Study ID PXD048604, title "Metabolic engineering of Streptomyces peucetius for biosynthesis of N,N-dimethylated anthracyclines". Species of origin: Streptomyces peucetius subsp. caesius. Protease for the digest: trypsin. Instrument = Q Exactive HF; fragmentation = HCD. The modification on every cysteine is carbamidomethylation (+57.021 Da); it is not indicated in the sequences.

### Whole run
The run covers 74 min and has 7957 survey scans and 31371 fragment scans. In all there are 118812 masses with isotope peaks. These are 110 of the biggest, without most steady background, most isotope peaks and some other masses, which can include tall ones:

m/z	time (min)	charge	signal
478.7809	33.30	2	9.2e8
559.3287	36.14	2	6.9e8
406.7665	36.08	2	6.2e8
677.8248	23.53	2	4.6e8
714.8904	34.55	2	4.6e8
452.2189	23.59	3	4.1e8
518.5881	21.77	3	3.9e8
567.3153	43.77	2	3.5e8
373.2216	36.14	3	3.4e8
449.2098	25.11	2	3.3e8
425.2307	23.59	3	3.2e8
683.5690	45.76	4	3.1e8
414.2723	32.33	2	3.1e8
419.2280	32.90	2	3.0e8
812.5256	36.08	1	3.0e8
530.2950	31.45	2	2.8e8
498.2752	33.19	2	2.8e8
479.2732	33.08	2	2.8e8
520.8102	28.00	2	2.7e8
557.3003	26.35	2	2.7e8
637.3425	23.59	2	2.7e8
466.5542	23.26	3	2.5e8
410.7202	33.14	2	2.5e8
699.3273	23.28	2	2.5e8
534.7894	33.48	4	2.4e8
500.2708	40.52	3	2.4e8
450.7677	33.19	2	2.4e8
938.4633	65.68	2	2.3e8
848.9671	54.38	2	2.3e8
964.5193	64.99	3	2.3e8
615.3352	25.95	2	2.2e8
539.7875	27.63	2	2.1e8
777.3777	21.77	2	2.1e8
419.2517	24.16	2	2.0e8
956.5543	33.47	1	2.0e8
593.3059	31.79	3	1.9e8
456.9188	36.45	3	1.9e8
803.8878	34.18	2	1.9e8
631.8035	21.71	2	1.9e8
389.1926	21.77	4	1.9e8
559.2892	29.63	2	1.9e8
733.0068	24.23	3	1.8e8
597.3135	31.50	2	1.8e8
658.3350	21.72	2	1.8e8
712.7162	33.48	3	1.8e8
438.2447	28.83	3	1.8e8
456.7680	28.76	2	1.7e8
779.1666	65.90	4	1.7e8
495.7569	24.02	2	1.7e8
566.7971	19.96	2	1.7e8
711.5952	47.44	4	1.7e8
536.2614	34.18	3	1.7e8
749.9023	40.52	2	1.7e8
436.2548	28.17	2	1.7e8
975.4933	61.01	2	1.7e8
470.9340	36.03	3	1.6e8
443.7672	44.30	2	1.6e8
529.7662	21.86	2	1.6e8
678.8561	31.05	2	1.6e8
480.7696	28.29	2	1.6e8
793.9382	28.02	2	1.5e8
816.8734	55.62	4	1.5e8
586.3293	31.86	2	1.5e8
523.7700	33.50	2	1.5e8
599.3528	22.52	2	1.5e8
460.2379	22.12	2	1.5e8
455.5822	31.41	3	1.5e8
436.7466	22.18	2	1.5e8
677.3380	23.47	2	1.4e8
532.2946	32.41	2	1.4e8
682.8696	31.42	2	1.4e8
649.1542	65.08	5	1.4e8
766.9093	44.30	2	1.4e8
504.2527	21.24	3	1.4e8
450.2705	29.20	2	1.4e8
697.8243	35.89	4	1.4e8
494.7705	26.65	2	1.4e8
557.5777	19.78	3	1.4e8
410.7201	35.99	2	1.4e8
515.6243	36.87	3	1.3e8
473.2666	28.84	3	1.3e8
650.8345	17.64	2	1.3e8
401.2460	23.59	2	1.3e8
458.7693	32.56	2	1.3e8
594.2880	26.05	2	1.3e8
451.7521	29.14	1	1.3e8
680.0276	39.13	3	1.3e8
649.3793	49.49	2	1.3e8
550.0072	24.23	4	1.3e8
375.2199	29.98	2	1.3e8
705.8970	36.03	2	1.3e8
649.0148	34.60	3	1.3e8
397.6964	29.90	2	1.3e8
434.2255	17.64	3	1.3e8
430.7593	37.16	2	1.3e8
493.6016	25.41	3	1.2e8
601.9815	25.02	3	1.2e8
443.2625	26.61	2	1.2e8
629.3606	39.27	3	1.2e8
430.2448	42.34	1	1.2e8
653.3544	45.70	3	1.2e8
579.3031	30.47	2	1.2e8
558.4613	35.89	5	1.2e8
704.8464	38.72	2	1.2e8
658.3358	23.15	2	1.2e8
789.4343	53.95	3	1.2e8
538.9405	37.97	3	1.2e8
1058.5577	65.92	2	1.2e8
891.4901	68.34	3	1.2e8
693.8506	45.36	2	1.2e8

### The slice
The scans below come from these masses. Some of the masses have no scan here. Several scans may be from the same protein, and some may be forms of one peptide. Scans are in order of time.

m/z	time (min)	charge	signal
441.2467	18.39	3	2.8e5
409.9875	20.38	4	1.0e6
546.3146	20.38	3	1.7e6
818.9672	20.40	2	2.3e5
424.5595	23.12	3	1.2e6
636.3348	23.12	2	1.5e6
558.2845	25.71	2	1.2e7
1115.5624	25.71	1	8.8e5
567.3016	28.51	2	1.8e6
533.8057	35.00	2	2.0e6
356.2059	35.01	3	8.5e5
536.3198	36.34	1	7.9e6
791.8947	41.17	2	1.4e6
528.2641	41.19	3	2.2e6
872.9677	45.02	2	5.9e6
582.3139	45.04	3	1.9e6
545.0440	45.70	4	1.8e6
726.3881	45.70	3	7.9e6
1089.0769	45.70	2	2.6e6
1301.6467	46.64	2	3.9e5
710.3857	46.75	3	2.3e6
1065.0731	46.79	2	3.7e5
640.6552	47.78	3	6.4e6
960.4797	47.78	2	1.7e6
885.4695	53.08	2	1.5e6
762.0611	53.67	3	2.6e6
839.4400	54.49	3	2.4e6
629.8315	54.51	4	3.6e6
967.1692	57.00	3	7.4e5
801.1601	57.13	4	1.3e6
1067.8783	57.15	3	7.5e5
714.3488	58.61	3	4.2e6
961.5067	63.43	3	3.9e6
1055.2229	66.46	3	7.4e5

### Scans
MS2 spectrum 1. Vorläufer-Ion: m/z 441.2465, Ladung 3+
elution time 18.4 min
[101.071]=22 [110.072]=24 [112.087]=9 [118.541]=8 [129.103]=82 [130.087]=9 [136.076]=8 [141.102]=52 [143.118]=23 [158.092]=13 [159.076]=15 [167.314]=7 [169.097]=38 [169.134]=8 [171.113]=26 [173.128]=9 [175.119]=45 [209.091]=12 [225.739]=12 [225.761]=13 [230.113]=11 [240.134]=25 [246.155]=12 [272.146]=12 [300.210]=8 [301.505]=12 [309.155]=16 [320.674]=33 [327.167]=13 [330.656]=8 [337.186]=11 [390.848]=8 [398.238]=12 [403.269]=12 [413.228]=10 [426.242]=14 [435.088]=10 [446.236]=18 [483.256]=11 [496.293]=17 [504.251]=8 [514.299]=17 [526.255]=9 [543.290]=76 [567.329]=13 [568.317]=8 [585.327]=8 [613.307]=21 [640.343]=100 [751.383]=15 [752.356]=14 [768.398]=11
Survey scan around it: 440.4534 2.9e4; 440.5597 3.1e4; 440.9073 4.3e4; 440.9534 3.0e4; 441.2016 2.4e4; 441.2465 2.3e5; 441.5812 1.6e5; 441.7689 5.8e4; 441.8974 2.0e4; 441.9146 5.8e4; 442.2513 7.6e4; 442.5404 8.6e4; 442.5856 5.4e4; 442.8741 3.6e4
Possible identities: {"PAASVKQPPAAER": "99%"}
Peak labels: y1 = 175.119, y4 = 446.236, y5 = 543.290, y5++ = 272.146, y6 = 640.343, y6++ = 320.674, y7 = 768.398, b2 = 169.097, b3 = 240.134, b4 = 327.167, y1-NH3 = 158.092, y11-H2O++ = 568.317, b4-H2O = 309.155, a2 = 141.102, internal-AS = 159.076, internal-AAS = 230.113, internal-PPAA = 337.186, imm Q = 101.071, imm R-NH3 = 112.087

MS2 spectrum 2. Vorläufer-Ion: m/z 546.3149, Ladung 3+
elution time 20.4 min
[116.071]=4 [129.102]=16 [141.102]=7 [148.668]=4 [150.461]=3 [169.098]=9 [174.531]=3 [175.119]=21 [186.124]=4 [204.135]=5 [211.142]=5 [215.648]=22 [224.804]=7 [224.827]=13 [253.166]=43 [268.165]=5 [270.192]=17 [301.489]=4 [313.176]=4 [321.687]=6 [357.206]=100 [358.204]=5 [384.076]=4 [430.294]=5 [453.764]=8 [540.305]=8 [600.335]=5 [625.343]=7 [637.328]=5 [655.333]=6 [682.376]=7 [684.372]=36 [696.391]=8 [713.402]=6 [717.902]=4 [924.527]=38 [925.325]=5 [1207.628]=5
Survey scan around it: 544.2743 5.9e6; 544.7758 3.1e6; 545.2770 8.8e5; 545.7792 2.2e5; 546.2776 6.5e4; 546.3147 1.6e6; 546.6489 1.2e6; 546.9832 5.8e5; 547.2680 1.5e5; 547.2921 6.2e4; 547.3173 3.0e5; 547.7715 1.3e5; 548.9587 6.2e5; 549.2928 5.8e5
Possible identities: {"LRPAVSGKDAPDRVR": "99%"}
Peak labels: y1 = 175.119, y3++ = 215.648, y5++ = 321.687, y6 = 713.402, y6++ = 357.206, y13++ = 684.372, b2 = 270.192, b9 = 924.527, b13++ = 682.376, y5-NH3 = 625.343, y5-NH3++ = 313.176, b2-NH3 = 253.166, b9-H2O++ = 453.764, precursor-H2O+++ = 540.305, internal-PA-CO = 141.102, internal-PA = 169.098, internal-GK = 186.124, internal-PAV = 268.165

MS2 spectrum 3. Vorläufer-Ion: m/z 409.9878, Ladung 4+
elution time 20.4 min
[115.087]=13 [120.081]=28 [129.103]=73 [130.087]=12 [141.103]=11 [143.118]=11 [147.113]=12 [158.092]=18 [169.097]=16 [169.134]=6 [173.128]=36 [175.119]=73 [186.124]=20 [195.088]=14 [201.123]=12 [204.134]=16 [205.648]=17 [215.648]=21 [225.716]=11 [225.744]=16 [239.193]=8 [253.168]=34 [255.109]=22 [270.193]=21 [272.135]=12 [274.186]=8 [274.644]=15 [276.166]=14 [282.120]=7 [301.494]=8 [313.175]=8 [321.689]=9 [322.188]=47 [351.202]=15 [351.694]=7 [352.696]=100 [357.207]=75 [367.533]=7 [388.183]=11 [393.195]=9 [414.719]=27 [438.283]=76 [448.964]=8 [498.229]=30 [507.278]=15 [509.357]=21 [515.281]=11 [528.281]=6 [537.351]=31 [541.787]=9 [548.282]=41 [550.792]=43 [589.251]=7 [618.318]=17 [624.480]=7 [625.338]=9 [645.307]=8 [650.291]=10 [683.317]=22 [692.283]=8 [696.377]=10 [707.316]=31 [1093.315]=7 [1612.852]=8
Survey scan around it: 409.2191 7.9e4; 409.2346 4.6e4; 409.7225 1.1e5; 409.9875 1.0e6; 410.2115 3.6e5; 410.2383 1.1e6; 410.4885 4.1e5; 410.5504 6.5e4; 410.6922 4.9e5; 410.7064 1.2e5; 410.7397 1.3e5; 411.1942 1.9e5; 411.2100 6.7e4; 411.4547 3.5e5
Same neutral mass as scan 2, at another charge and at about the same time. The peaks in common include scan 2's b2, y1, y3++, y5++ and y6++.
Possible identities: {"LRPAVSGKDAPDRVR": "99%"}
Peak labels: y1 = 175.119, y2 = 274.186, y3++ = 215.648, y5++ = 321.689, y6++ = 357.207, y7++ = 414.719, y9++ = 507.278, y10++ = 550.792, y10+++ = 367.533, b2 = 270.193, b4 = 438.283, b5 = 537.351, y1-NH3 = 158.092, y5-NH3 = 625.338, y5-NH3++ = 313.175, y6-NH3 = 696.377, y10-H2O++ = 541.787, b2-NH3 = 253.168, a5 = 509.357, internal-SGKD = 388.183

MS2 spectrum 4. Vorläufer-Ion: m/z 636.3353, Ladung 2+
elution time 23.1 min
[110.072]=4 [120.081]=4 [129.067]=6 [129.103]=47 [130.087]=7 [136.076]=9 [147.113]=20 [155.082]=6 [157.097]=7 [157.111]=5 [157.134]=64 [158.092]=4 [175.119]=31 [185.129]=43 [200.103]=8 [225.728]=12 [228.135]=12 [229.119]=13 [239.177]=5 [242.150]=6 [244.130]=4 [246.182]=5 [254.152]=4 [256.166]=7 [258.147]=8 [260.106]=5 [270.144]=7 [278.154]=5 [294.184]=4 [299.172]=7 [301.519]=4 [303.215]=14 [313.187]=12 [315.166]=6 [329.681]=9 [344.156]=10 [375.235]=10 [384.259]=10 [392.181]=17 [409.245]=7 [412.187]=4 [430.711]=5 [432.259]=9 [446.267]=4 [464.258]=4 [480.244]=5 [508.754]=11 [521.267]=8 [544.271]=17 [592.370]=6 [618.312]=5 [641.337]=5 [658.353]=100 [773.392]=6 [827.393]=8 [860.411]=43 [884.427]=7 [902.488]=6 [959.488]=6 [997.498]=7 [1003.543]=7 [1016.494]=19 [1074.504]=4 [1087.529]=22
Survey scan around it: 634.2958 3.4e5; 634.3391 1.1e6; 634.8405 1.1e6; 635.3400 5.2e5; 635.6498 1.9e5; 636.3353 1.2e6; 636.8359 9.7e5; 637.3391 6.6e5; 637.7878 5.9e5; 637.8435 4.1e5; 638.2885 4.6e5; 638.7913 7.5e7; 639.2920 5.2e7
Possible identities: {"ALAGVSDPEEKR": "99%"}
Protein: GMP synthase [glutamine-hydrolyzing] (guaA, A0ABY6IA81)
Peak labels: y1 = 175.119, y2 = 303.215, y3 = 432.259, y5 = 658.353, y7 = 860.411, y7++ = 430.711, y8 = 959.488, y8++ = 480.244, y9 = 1016.494, y9++ = 508.754, y10++ = 544.271, b2 = 185.129, b3 = 256.166, b4 = 313.187, y1-NH3 = 158.092, a2 = 157.134, internal-AG = 129.067, internal-GV-CO = 129.103, internal-GV = 157.097, internal-AGV = 228.135, internal-LAG = 242.150, internal-GVS = 244.130, internal-EK = 258.147, internal-AGVS = 315.166

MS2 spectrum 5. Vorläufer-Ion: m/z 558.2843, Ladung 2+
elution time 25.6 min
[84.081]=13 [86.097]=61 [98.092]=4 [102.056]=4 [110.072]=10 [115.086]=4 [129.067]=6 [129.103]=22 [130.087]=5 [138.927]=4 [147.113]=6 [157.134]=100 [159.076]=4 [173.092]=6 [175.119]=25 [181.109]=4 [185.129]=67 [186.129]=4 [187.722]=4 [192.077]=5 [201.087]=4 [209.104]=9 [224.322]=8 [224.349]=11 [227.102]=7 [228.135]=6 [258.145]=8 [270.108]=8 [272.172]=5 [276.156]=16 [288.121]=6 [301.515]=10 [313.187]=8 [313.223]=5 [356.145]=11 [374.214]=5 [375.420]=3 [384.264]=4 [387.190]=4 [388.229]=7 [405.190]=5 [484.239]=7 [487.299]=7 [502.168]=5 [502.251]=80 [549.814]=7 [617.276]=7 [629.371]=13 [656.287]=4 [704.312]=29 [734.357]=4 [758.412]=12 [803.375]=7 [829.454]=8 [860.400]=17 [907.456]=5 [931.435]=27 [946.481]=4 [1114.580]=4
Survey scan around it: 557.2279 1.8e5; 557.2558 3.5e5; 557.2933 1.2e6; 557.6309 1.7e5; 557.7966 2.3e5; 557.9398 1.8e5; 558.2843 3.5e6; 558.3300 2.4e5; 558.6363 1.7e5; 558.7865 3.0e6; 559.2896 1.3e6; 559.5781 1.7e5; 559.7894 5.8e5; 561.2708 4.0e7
Against scan 4, the neutral mass is about 156.10 Da lighter. The peaks in common include that scan's b2 and b4. Shifted by that mass: that scan's y2 to 147.113 (y1 here), y3 to 276.156 (y2 here), y5 to 502.251 (y4 here), y7 to 704.312 (y6 here), y8 to 803.375 (y7 here).
Possible identities: {"ALAGVSDPEEK": "99%"}
Protein: GMP synthase [glutamine-hydrolyzing] (guaA, A0ABY6IA81)
Peak labels: y1 = 147.113, y2 = 276.156, y4 = 502.251, y5 = 617.276, y6 = 704.312, y7 = 803.375, y8 = 860.400, y9 = 931.435, b2 = 185.129, b4 = 313.187, y1-H2O = 129.103, y1-NH3 = 130.087, y2-H2O = 258.145, y3-H2O = 387.190, y4-H2O = 484.239, a2 = 157.134, internal-AG = 129.067, internal-PE = 227.102, internal-AGV = 228.135, internal-PEE = 356.145, imm K-NH3 = 84.081, imm L/I = 86.097, imm E = 102.056

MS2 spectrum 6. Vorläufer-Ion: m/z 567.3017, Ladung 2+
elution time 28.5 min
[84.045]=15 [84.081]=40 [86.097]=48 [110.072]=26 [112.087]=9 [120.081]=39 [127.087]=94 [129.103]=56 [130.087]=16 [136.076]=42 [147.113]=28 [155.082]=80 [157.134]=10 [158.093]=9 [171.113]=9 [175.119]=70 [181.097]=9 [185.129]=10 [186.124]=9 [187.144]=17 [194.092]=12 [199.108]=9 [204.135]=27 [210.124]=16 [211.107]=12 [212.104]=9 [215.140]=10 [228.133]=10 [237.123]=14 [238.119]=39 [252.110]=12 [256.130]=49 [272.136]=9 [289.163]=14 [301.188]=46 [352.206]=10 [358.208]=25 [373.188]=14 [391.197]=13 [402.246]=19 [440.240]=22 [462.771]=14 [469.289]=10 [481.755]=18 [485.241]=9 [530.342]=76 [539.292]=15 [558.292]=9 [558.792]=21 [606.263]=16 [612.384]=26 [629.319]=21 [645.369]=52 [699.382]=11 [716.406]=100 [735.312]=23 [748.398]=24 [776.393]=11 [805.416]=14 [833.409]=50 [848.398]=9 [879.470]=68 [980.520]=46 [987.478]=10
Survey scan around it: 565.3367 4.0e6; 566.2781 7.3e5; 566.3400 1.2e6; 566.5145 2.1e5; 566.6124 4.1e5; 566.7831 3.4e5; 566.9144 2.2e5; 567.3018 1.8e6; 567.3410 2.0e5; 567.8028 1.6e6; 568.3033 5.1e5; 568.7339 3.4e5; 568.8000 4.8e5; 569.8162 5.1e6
Possible identities: {"RAGIACFGPGK": "99%"}
Peak labels: y1 = 147.113, y2 = 204.135, y3 = 301.188, y4 = 358.208, b5 = 469.289, b6 = 629.319, b7 = 776.393, b8 = 833.409, b10 = 987.478, y1-H2O = 129.103, y1-NH3 = 130.087, y2-H2O = 186.124, b10-H2O++ = 485.241, a7 = 748.398, a8 = 805.416, precursor-H2O++ = 558.292, precursor-NH3++ = 558.792, internal-GPG = 212.104, imm K-NH3 = 84.081, imm L/I = 86.097, imm R-NH3 = 112.087, imm F = 120.081

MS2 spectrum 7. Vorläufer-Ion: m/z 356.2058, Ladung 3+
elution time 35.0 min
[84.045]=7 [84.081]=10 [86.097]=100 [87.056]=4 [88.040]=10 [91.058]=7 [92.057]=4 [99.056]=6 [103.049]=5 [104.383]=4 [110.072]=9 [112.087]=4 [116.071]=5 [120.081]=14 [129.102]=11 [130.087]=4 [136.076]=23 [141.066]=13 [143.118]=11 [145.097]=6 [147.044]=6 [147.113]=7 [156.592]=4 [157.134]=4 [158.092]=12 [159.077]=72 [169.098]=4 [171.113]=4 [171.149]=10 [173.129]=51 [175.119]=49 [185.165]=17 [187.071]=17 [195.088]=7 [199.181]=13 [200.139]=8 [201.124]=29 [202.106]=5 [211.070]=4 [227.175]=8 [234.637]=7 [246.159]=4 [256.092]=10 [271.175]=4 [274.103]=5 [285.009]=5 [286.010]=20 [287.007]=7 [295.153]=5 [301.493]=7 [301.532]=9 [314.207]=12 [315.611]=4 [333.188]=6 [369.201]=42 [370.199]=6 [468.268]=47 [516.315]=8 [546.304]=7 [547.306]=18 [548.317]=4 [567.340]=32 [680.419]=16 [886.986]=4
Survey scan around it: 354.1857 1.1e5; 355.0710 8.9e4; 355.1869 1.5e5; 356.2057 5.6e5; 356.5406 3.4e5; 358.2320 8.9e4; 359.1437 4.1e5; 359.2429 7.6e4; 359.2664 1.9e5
Possible identities: {"DASLLVVGHR": "99%"}
Peak labels: y1 = 175.119, y2++ = 156.592, y3 = 369.201, y4 = 468.268, y4++ = 234.637, y5 = 567.340, y6 = 680.419, b2 = 187.071, b3 = 274.103, y1-NH3 = 158.092, y2-NH3 = 295.153, b3-H2O = 256.092, a1 = 88.040, a2 = 159.077, internal-SL-CO = 173.129, internal-GH = 195.088, internal-LL-CO = 199.181, internal-SL = 201.124, internal-LL = 227.175, internal-SLL = 314.207, imm L/I = 86.097, imm H = 110.072, imm R-NH3 = 112.087

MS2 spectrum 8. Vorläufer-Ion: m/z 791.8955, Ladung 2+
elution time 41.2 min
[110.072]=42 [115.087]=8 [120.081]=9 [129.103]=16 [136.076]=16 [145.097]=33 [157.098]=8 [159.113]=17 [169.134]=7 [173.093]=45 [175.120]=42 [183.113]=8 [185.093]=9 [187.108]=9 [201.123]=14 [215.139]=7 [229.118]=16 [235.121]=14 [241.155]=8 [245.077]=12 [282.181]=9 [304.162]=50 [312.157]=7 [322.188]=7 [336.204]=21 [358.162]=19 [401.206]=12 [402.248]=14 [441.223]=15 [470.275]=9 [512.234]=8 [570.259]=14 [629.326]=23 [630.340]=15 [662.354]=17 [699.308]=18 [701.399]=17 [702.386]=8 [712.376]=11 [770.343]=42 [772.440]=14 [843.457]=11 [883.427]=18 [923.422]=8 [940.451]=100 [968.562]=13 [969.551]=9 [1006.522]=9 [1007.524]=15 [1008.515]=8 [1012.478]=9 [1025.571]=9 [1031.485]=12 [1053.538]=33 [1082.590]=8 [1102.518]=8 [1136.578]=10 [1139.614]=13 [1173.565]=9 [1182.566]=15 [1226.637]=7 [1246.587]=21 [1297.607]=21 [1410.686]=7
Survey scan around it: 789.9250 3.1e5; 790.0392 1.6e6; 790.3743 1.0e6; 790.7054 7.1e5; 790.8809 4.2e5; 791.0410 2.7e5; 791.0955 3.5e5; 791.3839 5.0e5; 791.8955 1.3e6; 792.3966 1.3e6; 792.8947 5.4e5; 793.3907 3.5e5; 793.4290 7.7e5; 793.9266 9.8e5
Possible identities: {"TALDELGLAEEHER": "99%"}
Protein: Globin (OGH68_12180, A0ABY6I860)
Peak labels: y1 = 175.120, y2 = 304.162, y3 = 441.223, y4 = 570.259, y5 = 699.308, y6 = 770.343, y7 = 883.427, y8 = 940.451, y9 = 1053.538, y10 = 1182.566, y11 = 1297.607, y12 = 1410.686, b2 = 173.093, b4 = 401.206, y8-NH3 = 923.422, b5-H2O = 512.234, a2 = 145.097, internal-LD-CO = 201.123, internal-LD = 229.118, internal-DE = 245.077, internal-LDE = 358.162, imm H = 110.072
Likely interfering peptide: EEPSGGGPVAALDAGVR (2+, m/z 791.40): y4 = 402.248, y7 = 701.399, y10 = 968.562, y11 = 1025.571, y13 = 1139.614

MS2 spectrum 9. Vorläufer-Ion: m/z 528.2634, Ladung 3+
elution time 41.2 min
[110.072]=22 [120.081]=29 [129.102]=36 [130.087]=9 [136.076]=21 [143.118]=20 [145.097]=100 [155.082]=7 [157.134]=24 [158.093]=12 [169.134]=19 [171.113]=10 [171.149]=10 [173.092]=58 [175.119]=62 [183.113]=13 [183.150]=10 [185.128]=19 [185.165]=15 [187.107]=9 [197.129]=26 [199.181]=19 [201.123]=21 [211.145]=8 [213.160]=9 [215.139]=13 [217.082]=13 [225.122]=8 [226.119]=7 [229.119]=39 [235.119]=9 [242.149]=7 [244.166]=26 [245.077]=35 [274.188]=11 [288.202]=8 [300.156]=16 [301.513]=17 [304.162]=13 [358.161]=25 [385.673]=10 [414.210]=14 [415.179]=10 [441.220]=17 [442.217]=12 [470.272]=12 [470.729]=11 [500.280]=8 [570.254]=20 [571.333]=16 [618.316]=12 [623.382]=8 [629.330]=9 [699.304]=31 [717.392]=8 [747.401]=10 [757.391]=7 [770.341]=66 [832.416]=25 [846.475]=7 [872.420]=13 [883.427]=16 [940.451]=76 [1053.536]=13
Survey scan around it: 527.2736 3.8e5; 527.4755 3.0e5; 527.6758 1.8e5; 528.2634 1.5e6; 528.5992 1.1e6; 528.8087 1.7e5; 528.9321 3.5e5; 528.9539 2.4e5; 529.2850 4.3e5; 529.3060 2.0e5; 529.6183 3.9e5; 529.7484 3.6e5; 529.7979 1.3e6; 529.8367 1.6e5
Same neutral mass as scan 8, at another charge and at about the same time. Shared peaks include that scan's y2, y3, y4, y5, y6, y7, y8 and y9.
Possible identities: {"TALDELGLAEEHER": "99%"}
Protein: Globin (OGH68_12180, A0ABY6I860)
Peak labels: y1 = 175.119, y2 = 304.162, y3 = 441.220, y4 = 570.254, y5 = 699.304, y6 = 770.341, y6++ = 385.673, y7 = 883.427, y7++ = 442.217, y8 = 940.451, y8++ = 470.729, y9 = 1053.536, b2 = 173.092, y1-NH3 = 158.093, b2-H2O = 155.082, a2 = 145.097, internal-LG-CO = 143.118, internal-AL-CO = 157.134, internal-LG = 171.113, internal-AL = 185.128, internal-LD-CO = 201.123, internal-DE-CO = 217.082, internal-LD = 229.119, internal-GLA = 242.149, internal-DE = 245.077, internal-ALD = 300.156, internal-LDE = 358.161, imm H = 110.072

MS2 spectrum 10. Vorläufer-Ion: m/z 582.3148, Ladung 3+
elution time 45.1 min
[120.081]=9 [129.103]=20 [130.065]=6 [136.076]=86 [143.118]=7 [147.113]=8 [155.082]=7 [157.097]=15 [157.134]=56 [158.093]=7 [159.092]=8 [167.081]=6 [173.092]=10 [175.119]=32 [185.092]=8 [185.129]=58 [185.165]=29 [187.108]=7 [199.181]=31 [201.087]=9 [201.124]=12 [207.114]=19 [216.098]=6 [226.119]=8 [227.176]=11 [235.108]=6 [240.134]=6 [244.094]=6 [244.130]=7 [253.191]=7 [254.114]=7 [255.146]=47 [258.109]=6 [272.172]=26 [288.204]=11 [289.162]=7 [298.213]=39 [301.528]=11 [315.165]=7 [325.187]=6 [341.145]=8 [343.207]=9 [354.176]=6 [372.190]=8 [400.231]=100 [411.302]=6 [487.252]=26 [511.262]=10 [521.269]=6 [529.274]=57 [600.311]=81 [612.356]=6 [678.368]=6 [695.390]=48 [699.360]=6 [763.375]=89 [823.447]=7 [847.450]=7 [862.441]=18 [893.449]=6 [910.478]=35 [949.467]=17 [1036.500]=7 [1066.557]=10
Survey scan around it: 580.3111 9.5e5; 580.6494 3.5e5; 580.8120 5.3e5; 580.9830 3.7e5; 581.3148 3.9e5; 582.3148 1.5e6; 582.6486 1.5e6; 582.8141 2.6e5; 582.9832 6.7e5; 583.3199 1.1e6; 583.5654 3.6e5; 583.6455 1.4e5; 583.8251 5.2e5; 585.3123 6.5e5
Possible identities: {"AIILSGGPSSVYAEGAPR": "99%"}
Protein: GMP synthase [glutamine-hydrolyzing] (guaA, A0ABY6IA81)
Peak labels: y1 = 175.119, y2 = 272.172, y3 = 343.207, y4 = 400.231, y5 = 529.274, y6 = 600.311, y7 = 763.375, y8 = 862.441, y9 = 949.467, y10 = 1036.500, b2 = 185.129, b3 = 298.213, b4 = 411.302, y1-NH3 = 158.093, y2-NH3 = 255.146, y5-H2O = 511.262, a2 = 157.134, internal-GP = 155.082, internal-PS-CO = 157.097, internal-PS-H2O = 167.081, internal-AE-CO = 173.092, internal-PS = 185.092, internal-SV = 187.108, internal-II-CO = 199.181, internal-AE = 201.087, internal-LS = 201.124, internal-YA-CO = 207.114, internal-GAP = 226.119, internal-II = 227.176, internal-YA = 235.108, internal-AEG = 258.109, internal-LSGG = 315.165, imm Y = 136.076

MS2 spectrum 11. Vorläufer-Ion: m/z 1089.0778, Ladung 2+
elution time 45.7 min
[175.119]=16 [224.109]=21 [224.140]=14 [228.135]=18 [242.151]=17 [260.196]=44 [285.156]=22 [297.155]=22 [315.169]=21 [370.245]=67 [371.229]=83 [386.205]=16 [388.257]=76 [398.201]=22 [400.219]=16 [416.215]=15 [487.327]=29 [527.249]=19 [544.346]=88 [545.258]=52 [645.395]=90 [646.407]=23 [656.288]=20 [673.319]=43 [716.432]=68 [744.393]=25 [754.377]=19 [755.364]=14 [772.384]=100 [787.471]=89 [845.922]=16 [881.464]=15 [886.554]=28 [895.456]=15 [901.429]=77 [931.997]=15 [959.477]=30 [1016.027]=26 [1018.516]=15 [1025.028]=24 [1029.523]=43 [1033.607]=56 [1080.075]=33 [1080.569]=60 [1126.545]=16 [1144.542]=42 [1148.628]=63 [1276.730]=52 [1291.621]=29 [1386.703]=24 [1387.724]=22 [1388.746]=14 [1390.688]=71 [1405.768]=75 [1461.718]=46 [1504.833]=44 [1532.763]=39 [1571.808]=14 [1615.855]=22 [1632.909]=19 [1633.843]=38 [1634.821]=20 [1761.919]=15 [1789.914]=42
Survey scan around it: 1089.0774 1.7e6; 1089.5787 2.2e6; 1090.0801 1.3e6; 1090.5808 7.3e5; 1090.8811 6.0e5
Possible identities: {"KGETEQVEKDFVAATGVQLK": "99%"}
Protein: GMP synthase [glutamine-hydrolyzing] (guaA, A0ABY6IA81)
Peak labels: y2 = 260.196, y3 = 388.257, y4 = 487.327, y5 = 544.346, y6 = 645.395, y7 = 716.432, y8 = 787.471, y10 = 1033.607, y11 = 1148.628, y12 = 1276.730, y13 = 1405.768, y14 = 1504.833, y15 = 1632.909, y16 = 1761.919, y16++ = 881.464, y17++ = 931.997, y19++ = 1025.028, b3 = 315.169, b4 = 416.215, b5 = 545.258, b6 = 673.319, b7 = 772.384, b8 = 901.429, b9 = 1029.523, b10 = 1144.542, b11 = 1291.621, b12 = 1390.688, b13 = 1461.718, b14 = 1532.763, b16++ = 845.922, b17 = 1789.914, b17++ = 895.456, b18++ = 959.477, b19++ = 1016.027, y3-H2O = 370.245, y3-NH3 = 371.229, y13-NH3 = 1388.746, y15-NH3 = 1615.855, b3-H2O = 297.155, b4-H2O = 398.201, b5-H2O = 527.249, b6-NH3 = 656.288, b7-H2O = 754.377, b7-NH3 = 755.364, b10-H2O = 1126.545, a7 = 744.393, precursor-H2O++ = 1080.075, precursor-NH3++ = 1080.569, internal-QV = 228.135, internal-QL = 242.151, internal-GVQ = 285.156, internal-TGVQ = 386.205

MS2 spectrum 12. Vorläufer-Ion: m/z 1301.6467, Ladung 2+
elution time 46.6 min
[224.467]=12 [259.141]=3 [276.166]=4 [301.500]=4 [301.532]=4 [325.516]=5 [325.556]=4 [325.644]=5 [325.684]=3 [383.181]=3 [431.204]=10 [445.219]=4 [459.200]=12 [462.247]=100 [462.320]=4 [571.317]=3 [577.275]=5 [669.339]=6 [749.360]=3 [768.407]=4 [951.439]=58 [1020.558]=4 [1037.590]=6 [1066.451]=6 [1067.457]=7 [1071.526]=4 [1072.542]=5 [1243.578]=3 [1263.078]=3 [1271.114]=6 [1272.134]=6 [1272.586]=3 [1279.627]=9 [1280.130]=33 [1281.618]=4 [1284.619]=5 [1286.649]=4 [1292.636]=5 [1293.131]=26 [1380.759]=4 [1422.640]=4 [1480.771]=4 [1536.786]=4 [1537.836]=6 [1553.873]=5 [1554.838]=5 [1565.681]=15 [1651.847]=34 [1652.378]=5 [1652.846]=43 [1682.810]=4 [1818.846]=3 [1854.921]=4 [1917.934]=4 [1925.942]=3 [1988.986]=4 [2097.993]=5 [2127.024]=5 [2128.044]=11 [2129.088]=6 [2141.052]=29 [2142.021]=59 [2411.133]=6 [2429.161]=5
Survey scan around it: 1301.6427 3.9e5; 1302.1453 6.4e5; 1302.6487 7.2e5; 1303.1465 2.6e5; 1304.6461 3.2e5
Possible identities: {"TYGHPIVLRPVSSEDAMTADWTR": "90%"}
Protein: GMP synthase [glutamine-hydrolyzing] (guaA, A0ABY6IA81)
Peak labels: y2 = 276.166, y3 = 462.247, y4 = 577.275, y6 = 749.360, y8 = 951.439, y9 = 1066.451, y14 = 1565.681, y19++ = 1072.542, b4 = 459.200, b6 = 669.339, b7 = 768.407, b9 = 1037.590, b15 = 1651.847, b20 = 2141.052, y2-NH3 = 259.141, y3-NH3 = 445.219, b9-NH3 = 1020.558, b22-NH3 = 2411.133, a4 = 431.204, precursor-H2O++ = 1292.636, precursor-NH3++ = 1293.131, y9 M+1 = 1067.457, b15 M+1 = 1652.846

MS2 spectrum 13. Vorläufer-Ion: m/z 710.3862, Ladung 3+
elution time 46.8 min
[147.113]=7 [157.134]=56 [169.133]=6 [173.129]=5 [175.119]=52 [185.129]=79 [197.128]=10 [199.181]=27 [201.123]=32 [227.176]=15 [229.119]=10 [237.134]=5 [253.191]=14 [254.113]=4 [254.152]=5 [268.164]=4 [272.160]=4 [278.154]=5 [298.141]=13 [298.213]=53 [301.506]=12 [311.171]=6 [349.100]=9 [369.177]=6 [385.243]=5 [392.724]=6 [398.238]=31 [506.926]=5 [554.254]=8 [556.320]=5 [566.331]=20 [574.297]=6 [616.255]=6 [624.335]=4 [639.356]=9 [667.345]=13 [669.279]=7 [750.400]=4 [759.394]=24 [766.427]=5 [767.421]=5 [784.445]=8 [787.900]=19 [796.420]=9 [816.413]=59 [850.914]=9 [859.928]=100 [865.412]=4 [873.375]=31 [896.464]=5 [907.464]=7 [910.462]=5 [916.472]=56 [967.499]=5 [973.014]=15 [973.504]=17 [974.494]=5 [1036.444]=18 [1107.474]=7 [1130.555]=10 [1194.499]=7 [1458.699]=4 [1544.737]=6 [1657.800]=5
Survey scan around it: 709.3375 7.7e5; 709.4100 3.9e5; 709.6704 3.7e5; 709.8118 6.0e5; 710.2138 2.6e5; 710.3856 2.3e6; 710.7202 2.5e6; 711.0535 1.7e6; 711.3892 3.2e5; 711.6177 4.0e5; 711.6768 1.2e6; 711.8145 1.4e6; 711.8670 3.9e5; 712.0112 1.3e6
Relative to scan 10, the neutral mass is about 384.21 Da heavier. The peaks in common include that scan's b2, b3 and y1. Shifted by that mass: that scan's y4 to 784.445 (y7 here).
Possible identities: {"AIILSGGPSSVYAEGAPRLDR": "99%"}
Protein: GMP synthase [glutamine-hydrolyzing] (guaA, A0ABY6IA81)
Peak labels: y1 = 175.119, y7 = 784.445, y7++ = 392.724, y10++ = 574.297, y12++ = 667.345, y14++ = 759.394, y15++ = 787.900, y16++ = 816.413, y17++ = 859.928, y18++ = 916.472, y19++ = 973.014, b2 = 185.129, b3 = 298.213, y5-NH3 = 639.356, y7-H2O = 766.427, y7-NH3 = 767.421, y8-NH3 = 896.464, y9-NH3 = 967.499, y10-NH3 = 1130.555, y17-H2O++ = 850.914, y18-H2O++ = 907.464, a2 = 157.134, internal-LS-CO = 173.129, internal-II-CO = 199.181, internal-LS = 201.123, internal-II = 227.176, internal-LD = 229.119

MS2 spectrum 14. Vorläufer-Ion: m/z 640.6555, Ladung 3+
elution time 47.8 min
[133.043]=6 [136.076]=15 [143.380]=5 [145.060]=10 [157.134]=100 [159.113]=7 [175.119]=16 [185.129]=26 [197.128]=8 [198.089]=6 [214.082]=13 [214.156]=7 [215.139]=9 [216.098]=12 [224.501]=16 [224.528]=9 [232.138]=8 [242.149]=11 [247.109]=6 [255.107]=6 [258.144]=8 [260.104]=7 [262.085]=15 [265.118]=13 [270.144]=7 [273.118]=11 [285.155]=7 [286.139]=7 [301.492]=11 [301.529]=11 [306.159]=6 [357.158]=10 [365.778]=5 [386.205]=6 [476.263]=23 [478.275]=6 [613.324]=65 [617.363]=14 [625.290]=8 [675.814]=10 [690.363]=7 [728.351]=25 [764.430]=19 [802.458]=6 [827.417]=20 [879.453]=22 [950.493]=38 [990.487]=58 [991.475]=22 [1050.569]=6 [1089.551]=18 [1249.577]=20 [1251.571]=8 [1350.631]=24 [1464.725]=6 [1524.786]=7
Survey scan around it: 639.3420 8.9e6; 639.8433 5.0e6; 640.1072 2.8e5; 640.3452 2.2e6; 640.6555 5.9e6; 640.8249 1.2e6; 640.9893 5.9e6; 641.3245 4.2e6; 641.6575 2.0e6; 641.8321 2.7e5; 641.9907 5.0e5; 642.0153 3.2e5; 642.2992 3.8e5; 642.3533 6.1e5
Possible identities: {"AIGSQLTCVYVDHGLMR": "99%"}
Protein: GMP synthase [glutamine-hydrolyzing] (guaA, A0ABY6IA81)
Peak labels: y1 = 175.119, y2 = 306.159, y4 = 476.263, y5 = 613.324, y6 = 728.351, y7 = 827.417, y8 = 990.487, y9 = 1089.551, y10 = 1249.577, y10++ = 625.290, y11 = 1350.631, y11++ = 675.814, b2 = 185.129, b3 = 242.149, a2 = 157.134, a3 = 214.156, internal-LT-H2O = 197.128, internal-SQ-H2O = 198.089, internal-LT = 215.139, internal-SQ = 216.098, internal-GSQ-H2O = 255.107, internal-IGS = 258.144, internal-CV = 260.104, internal-TC = 262.085, internal-GSQ = 273.118, internal-IGSQ = 386.205, imm C(cam) = 133.043, imm Y = 136.076
Likely interfering peptide: GSSVADFVEITR (2+, m/z 640.83): b2 = 145.060, y5 = 617.363, y6 = 764.430, y7 = 879.453, y8 = 950.493

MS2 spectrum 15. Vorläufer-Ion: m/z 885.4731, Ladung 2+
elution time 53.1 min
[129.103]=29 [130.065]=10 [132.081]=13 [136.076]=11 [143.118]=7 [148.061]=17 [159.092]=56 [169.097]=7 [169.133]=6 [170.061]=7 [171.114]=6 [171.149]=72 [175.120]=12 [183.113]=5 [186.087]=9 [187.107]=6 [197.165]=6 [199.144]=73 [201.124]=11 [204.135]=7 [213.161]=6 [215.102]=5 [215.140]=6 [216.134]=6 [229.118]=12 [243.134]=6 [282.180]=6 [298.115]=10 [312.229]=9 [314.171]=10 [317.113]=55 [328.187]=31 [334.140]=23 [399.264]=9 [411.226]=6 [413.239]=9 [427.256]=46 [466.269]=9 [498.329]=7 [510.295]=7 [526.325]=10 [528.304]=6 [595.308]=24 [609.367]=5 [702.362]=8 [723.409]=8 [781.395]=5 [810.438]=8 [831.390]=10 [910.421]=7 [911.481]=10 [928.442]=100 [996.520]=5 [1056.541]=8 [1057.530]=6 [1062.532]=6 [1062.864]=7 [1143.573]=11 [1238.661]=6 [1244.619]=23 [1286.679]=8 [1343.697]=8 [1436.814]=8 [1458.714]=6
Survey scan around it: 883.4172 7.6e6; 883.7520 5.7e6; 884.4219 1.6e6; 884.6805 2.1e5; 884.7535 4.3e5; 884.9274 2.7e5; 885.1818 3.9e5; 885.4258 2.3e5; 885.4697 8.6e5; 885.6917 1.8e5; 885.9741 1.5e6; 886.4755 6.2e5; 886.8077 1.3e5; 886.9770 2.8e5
Possible identities: {"VVLDVTSKPPGTIEWE": "99%"}
Protein: GMP synthase [glutamine-hydrolyzing] (guaA, A0ABY6IA81)
Peak labels: y1 = 148.061, y2 = 334.140, y7 = 831.390, y8 = 928.442, y9 = 1056.541, y10 = 1143.573, y11 = 1244.619, y12 = 1343.697, y13 = 1458.714, b2 = 199.144, b3 = 312.229, b4 = 427.256, b5 = 526.325, b14 = 1436.814, b6-H2O = 609.367, b8-NH3++ = 413.239, b10-NH3++ = 510.295, a2 = 171.149, a4 = 399.264, a5 = 498.329, internal-VT-H2O = 183.113, internal-DV-CO = 187.107, internal-VT = 201.124, internal-VL = 213.161, internal-DV = 215.102, internal-TI = 215.140, internal-SK = 216.134, internal-LD = 229.118, internal-IE = 243.134, internal-VLD = 328.187, internal-PPGTI = 466.269, internal-PPGTIE = 595.308, imm W = 159.092

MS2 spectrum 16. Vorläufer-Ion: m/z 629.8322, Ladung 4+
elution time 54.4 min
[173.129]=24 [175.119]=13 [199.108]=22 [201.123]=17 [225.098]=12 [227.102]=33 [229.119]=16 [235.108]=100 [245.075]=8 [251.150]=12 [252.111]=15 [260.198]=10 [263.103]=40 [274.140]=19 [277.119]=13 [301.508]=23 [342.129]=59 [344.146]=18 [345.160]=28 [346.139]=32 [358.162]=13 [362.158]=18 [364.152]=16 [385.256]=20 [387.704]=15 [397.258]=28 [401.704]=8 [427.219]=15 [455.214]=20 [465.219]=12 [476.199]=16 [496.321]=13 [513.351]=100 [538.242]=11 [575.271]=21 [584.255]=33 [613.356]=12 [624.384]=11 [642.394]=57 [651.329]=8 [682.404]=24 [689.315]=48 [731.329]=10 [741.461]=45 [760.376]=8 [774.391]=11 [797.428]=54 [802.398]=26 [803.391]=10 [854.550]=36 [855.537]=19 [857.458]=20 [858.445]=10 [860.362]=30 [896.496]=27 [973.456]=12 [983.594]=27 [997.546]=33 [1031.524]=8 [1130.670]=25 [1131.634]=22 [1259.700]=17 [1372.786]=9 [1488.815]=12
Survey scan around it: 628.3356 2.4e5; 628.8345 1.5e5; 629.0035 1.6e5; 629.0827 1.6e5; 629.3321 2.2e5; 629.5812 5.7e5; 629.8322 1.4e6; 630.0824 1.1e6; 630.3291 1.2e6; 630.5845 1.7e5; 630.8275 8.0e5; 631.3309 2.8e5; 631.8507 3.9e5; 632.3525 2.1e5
Possible identities: {"SHHNVGGLPEDLEFELVEPLRK via the M+1 peak": "99%"}
Protein: GMP synthase [glutamine-hydrolyzing] (guaA, A0ABY6IA81)
Peak labels: y4 = 513.351, y5 = 642.394, y6 = 741.461, y7 = 854.550, y8 = 983.594, y9 = 1130.670, y10 = 1259.700, y11 = 1372.786, y14++ = 857.458, b2 = 225.098, b3 = 362.158, b4 = 476.199, b5 = 575.271, b7 = 689.315, b7++ = 345.160, b8 = 802.398, b8++ = 401.704, y4-NH3 = 496.321, y5-H2O = 624.384, b3-H2O = 344.146, internal-PED = 342.129, internal-EDL = 358.162, internal-LPED = 455.214, internal-PEDLE = 584.255, internal-PEDLEF = 731.329

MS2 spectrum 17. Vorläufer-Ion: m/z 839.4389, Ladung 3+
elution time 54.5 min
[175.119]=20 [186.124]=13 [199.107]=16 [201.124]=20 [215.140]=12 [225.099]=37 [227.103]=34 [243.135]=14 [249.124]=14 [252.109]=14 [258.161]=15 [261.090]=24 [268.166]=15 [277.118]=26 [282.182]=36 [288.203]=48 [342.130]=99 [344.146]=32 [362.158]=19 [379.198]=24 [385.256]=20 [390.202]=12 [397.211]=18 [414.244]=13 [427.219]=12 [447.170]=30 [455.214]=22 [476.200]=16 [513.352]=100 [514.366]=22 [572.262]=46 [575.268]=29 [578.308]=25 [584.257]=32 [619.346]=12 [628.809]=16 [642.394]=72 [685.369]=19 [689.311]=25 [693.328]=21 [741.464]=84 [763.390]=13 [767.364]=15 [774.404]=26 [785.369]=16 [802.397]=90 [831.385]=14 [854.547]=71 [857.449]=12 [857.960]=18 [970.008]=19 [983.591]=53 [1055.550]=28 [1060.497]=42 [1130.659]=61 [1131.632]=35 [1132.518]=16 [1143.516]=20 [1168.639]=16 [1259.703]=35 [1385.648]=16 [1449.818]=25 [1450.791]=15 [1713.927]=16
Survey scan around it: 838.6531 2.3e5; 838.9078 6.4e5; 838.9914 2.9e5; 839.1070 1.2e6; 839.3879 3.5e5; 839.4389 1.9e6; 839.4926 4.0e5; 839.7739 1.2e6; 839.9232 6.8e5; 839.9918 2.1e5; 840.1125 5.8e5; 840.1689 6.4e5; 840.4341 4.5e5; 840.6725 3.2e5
Possible identities: {"SHHNVGGLPEDLEFELVEPLRK via the M+1 peak": "99%"}
Protein: GMP synthase [glutamine-hydrolyzing] (guaA, A0ABY6IA81)
Peak labels: y4 = 513.352, y5 = 642.394, y6 = 741.464, y7 = 854.547, y8 = 983.591, y9 = 1130.659, y10 = 1259.703, b2 = 225.099, b3 = 362.158, b4 = 476.200, b5 = 575.268, b7 = 689.311, b8 = 802.397, b11 = 1143.516, b11++ = 572.262, b12++ = 628.809, b13 = 1385.648, b13++ = 693.328, b15++ = 831.385, b3-H2O = 344.146, b8-NH3 = 785.369, a8 = 774.404, internal-PE-CO = 199.107, internal-LE-CO = 215.140, internal-PE = 227.103, internal-LE = 243.135, internal-EF-CO = 249.124, internal-HN = 252.109, internal-GLP = 268.166, internal-EF = 277.118, internal-PED = 342.130, internal-LEF = 390.202, internal-GLPE = 397.211, internal-LPED = 455.214, internal-PEDLE = 584.257

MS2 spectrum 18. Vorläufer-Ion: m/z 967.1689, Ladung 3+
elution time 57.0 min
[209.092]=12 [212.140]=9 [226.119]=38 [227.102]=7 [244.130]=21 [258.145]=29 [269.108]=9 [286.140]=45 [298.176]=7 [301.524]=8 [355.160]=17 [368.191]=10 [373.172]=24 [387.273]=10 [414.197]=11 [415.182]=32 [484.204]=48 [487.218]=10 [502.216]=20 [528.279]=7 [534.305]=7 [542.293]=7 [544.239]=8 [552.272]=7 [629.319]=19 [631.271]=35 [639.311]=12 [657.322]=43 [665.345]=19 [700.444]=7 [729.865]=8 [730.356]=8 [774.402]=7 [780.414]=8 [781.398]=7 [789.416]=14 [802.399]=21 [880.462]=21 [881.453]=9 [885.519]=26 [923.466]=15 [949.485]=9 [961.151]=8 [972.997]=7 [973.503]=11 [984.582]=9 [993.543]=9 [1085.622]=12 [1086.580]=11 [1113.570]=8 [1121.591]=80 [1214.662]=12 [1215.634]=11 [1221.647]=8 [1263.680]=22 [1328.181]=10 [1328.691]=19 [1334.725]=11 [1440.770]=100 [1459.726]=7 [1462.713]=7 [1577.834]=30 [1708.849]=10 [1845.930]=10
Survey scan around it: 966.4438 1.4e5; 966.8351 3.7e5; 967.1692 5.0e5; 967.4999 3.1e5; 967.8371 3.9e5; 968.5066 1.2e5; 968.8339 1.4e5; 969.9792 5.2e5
Possible identities: unidentified

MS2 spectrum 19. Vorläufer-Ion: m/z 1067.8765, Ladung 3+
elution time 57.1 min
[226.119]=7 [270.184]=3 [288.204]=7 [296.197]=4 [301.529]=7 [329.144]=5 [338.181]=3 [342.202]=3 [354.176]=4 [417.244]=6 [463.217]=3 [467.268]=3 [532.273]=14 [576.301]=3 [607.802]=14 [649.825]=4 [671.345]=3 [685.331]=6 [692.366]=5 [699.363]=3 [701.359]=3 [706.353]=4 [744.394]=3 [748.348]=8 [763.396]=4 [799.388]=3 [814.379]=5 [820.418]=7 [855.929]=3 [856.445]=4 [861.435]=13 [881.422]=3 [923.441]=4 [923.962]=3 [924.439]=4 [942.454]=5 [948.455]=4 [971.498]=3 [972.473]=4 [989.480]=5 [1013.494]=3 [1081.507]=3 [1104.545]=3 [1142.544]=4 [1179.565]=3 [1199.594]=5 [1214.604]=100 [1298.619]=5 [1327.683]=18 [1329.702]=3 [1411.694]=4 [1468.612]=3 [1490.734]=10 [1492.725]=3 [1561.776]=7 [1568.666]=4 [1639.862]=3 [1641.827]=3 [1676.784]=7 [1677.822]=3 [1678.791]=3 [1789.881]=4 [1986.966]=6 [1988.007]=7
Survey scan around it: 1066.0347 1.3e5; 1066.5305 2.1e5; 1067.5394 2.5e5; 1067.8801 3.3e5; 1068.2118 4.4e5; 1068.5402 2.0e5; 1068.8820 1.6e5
Possible identities: {"AEQAEREKAEGVILDAYLPQQLTDDELR via the M+1 peak": "99%"}
Peak labels: y2 = 288.204, y3 = 417.244, y4 = 532.273, y6 = 748.348, y7 = 861.435, y8 = 989.480, y10 = 1214.604, y10++ = 607.802, y11 = 1327.683, y12 = 1490.734, y13 = 1561.776, y14 = 1676.784, y15 = 1789.881, b3 = 329.144, b6 = 685.331, b7 = 814.379, b8 = 942.454, b9 = 1013.494, b10 = 1142.544, b12 = 1298.619, b12++ = 649.825, b13 = 1411.694, b13++ = 706.353, b15++ = 820.418, b16++ = 855.929, y8-H2O = 971.498, y8-NH3 = 972.473, b8-H2O = 924.439, b8-NH3++ = 463.217, internal-PQ = 226.119, internal-ILD = 342.202, internal-PQQ = 354.176

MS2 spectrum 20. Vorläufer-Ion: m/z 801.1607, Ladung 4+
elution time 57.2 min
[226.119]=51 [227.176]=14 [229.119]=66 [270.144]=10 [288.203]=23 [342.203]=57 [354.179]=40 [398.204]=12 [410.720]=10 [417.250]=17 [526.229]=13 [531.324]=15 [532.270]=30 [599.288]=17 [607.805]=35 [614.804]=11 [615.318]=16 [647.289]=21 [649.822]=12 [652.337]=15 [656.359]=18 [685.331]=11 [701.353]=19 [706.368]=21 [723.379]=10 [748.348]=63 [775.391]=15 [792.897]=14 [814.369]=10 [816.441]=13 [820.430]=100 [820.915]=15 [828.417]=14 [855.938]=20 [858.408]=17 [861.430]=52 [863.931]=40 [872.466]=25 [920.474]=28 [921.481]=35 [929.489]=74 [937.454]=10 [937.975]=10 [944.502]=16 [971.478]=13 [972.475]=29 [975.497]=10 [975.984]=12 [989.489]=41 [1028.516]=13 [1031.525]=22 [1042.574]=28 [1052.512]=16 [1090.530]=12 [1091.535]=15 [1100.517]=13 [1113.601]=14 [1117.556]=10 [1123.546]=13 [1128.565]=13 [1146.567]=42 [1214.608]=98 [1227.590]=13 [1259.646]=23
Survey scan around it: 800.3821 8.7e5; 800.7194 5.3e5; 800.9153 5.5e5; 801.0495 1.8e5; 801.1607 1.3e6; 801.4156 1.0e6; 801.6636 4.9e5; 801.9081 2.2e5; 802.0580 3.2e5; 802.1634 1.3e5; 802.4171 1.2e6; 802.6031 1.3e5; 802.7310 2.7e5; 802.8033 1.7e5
Possible identities: {"AEQAEREKAEGVILDAYLPQQLTDDELR via the M+1 peak": "99%"}
Peak labels: y2 = 288.203, y3 = 417.250, y4 = 532.270, y5 = 647.289, y6 = 748.348, y7 = 861.430, y8 = 989.489, y9 = 1117.556, y10 = 1214.608, y10++ = 607.805, b6 = 685.331, b7 = 814.369, b12++ = 649.822, b13++ = 706.368, b15++ = 820.430, b16++ = 855.938, b17++ = 937.454, y8-H2O = 971.478, y8-NH3 = 972.475, y9-NH3 = 1100.517, y10-NH3++ = 599.288, internal-PQ = 226.119, internal-IL = 227.176, internal-LD = 229.119, internal-ILD = 342.203, internal-PQQ = 354.179

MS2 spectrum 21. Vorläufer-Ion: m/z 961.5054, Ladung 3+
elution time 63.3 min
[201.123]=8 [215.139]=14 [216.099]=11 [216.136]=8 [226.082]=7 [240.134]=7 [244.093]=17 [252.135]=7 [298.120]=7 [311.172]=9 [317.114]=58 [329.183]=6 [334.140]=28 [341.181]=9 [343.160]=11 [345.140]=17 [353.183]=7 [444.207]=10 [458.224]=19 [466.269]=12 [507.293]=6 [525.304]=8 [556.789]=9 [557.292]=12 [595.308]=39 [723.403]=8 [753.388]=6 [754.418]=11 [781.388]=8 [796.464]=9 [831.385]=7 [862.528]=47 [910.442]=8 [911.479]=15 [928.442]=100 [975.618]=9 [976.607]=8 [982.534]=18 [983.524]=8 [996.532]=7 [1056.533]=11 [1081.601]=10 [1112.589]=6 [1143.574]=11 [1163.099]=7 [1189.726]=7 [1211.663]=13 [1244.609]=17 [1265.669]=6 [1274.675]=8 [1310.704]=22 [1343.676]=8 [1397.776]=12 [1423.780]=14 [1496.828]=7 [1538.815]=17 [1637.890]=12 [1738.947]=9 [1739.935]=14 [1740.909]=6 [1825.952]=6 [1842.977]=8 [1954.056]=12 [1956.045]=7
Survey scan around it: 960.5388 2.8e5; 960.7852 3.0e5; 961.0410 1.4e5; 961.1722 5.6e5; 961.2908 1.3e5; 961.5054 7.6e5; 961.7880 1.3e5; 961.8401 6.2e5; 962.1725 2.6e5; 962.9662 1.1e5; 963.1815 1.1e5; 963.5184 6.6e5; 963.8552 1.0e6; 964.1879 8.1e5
Possible identities: {"ITNEVADVNRVVLDVTSKPPGTIEWE via the M+1 peak": "99%"}
Protein: GMP synthase [glutamine-hydrolyzing] (guaA, A0ABY6IA81)
Peak labels: y2 = 334.140, y7 = 831.385, y8 = 928.442, y9 = 1056.533, y10 = 1143.574, y11 = 1244.609, y12 = 1343.676, y21++ = 1163.099, b2 = 215.139, b3 = 329.183, b4 = 458.224, b5 = 557.292, b10 = 1112.589, b10++ = 556.789, b12 = 1310.704, b13 = 1423.780, b14 = 1538.815, b15 = 1637.890, b16 = 1738.947, b17 = 1825.952, b18 = 1954.056, b24++ = 1274.675, y8-H2O = 910.442, b3-H2O = 311.172, b24-H2O++ = 1265.669, internal-VT = 201.123, internal-TN = 216.099, internal-SK = 216.136, internal-NE-H2O = 226.082, internal-NE = 244.093, internal-PPG = 252.135, internal-NEV = 343.160, internal-TNE = 345.140, internal-PPGT = 353.183, internal-TNEV = 444.207, internal-PPGTIE = 595.308

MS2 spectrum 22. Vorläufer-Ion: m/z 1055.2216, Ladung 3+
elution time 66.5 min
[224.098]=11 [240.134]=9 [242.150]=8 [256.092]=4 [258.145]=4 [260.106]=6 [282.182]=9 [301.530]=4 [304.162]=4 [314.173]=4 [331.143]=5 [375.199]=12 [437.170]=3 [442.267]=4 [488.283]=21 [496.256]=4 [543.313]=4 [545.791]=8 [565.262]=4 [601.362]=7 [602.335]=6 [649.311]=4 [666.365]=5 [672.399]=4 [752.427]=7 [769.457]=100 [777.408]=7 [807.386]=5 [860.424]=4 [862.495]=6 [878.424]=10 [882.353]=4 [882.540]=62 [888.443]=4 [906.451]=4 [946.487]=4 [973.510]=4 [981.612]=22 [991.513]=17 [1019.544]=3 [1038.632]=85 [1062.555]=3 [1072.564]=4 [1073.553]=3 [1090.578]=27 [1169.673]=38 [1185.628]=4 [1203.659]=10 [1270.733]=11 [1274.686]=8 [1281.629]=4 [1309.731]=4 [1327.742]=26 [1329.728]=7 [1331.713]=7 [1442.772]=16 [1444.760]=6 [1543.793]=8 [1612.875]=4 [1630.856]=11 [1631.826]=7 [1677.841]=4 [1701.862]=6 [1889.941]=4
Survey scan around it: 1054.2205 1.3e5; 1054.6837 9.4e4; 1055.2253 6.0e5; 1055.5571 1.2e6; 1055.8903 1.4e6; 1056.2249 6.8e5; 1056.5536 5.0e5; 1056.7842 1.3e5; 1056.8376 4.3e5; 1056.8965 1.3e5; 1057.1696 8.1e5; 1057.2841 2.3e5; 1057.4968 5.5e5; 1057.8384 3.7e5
Possible identities: {"AIEKTGYDLVIAGMASTDGTMGVLPAILAER": "99%"}
Peak labels: y2 = 304.162, y3 = 375.199, y4 = 488.283, y5 = 601.362, y6 = 672.399, y7 = 769.457, y8 = 882.540, y9 = 981.612, y10 = 1038.632, y11 = 1169.673, y12 = 1270.733, y13 = 1327.742, y14 = 1442.772, y15 = 1543.793, y16 = 1630.856, y17 = 1701.862, y19 = 1889.941, b3 = 314.173, b4 = 442.267, b5 = 543.313, b8 = 878.424, b9 = 991.513, b9++ = 496.256, b10 = 1090.578, b10++ = 545.791, b11 = 1203.659, b11++ = 602.335, b12 = 1274.686, b13 = 1331.713, b13++ = 666.365, y7-NH3 = 752.427, y13-H2O = 1309.731, b8-H2O = 860.424, b9-H2O = 973.510, b10-H2O = 1072.564, b10-NH3 = 1073.553, b14-H2O = 1444.760, internal-EK-H2O = 240.134, internal-IAG = 242.150, internal-EK = 258.145, internal-AGM = 260.106, internal-LPA = 282.182, internal-AGMA = 331.143, internal-TGYD = 437.170

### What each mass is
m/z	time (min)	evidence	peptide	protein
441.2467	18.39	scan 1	PAASVKQPPAAER	-
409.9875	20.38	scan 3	LRPAVSGKDAPDRVR	-
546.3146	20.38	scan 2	LRPAVSGKDAPDRVR	-
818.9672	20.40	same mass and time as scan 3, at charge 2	LRPAVSGKDAPDRVR	-
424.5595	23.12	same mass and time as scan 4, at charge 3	ALAGVSDPEEKR	guaA
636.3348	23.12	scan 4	ALAGVSDPEEKR	guaA
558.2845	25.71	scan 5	ALAGVSDPEEK	guaA
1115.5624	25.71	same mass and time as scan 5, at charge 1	ALAGVSDPEEK	guaA
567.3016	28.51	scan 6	RAGIACFGPGK	-
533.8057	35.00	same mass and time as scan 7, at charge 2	DASLLVVGHR	-
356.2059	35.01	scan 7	DASLLVVGHR	-
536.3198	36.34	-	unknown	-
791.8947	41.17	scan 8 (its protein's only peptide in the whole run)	TALDELGLAEEHER	Globin (A0ABY6I860) (rests on one peptide)
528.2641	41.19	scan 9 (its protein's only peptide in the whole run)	TALDELGLAEEHER	Globin (A0ABY6I860) (rests on one peptide)
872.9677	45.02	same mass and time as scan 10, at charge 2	AIILSGGPSSVYAEGAPR	guaA
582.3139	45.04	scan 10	AIILSGGPSSVYAEGAPR	guaA
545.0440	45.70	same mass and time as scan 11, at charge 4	KGETEQVEKDFVAATGVQLK	guaA
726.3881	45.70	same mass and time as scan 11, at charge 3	KGETEQVEKDFVAATGVQLK	guaA
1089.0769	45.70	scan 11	KGETEQVEKDFVAATGVQLK	guaA
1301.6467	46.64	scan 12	TYGHPIVLRPVSSEDAMTADWTR	guaA
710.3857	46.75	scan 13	AIILSGGPSSVYAEGAPRLDR	guaA
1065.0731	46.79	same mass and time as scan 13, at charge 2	AIILSGGPSSVYAEGAPRLDR	guaA
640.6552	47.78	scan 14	AIGSQLTCVYVDHGLMR	guaA
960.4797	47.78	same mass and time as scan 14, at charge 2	AIGSQLTCVYVDHGLMR	guaA
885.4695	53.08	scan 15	VVLDVTSKPPGTIEWE	guaA
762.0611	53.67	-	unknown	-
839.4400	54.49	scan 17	SHHNVGGLPEDLEFELVEPLRK via the M+1 peak	guaA
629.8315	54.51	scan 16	SHHNVGGLPEDLEFELVEPLRK via the M+1 peak	guaA
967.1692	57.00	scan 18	unknown	-
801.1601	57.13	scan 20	AEQAEREKAEGVILDAYLPQQLTDDELR via the M+1 peak	-
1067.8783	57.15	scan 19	AEQAEREKAEGVILDAYLPQQLTDDELR via the M+1 peak	-
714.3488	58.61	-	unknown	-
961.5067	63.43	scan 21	ITNEVADVNRVVLDVTSKPPGTIEWE via the M+1 peak	guaA
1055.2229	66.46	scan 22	AIEKTGYDLVIAGMASTDGTMGVLPAILAER	-

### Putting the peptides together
- Scans 4, 5, 10, 11, 12, 13, 14, 15, 16, 17 and 21: 10 peptides of GMP synthase [glutamine-hydrolyzing] (guaA, A0ABY6IA81). These scans cover residues 55-75, 245-281, 292-303, 357-378, 466-488 and 501-526 of its 526 residues.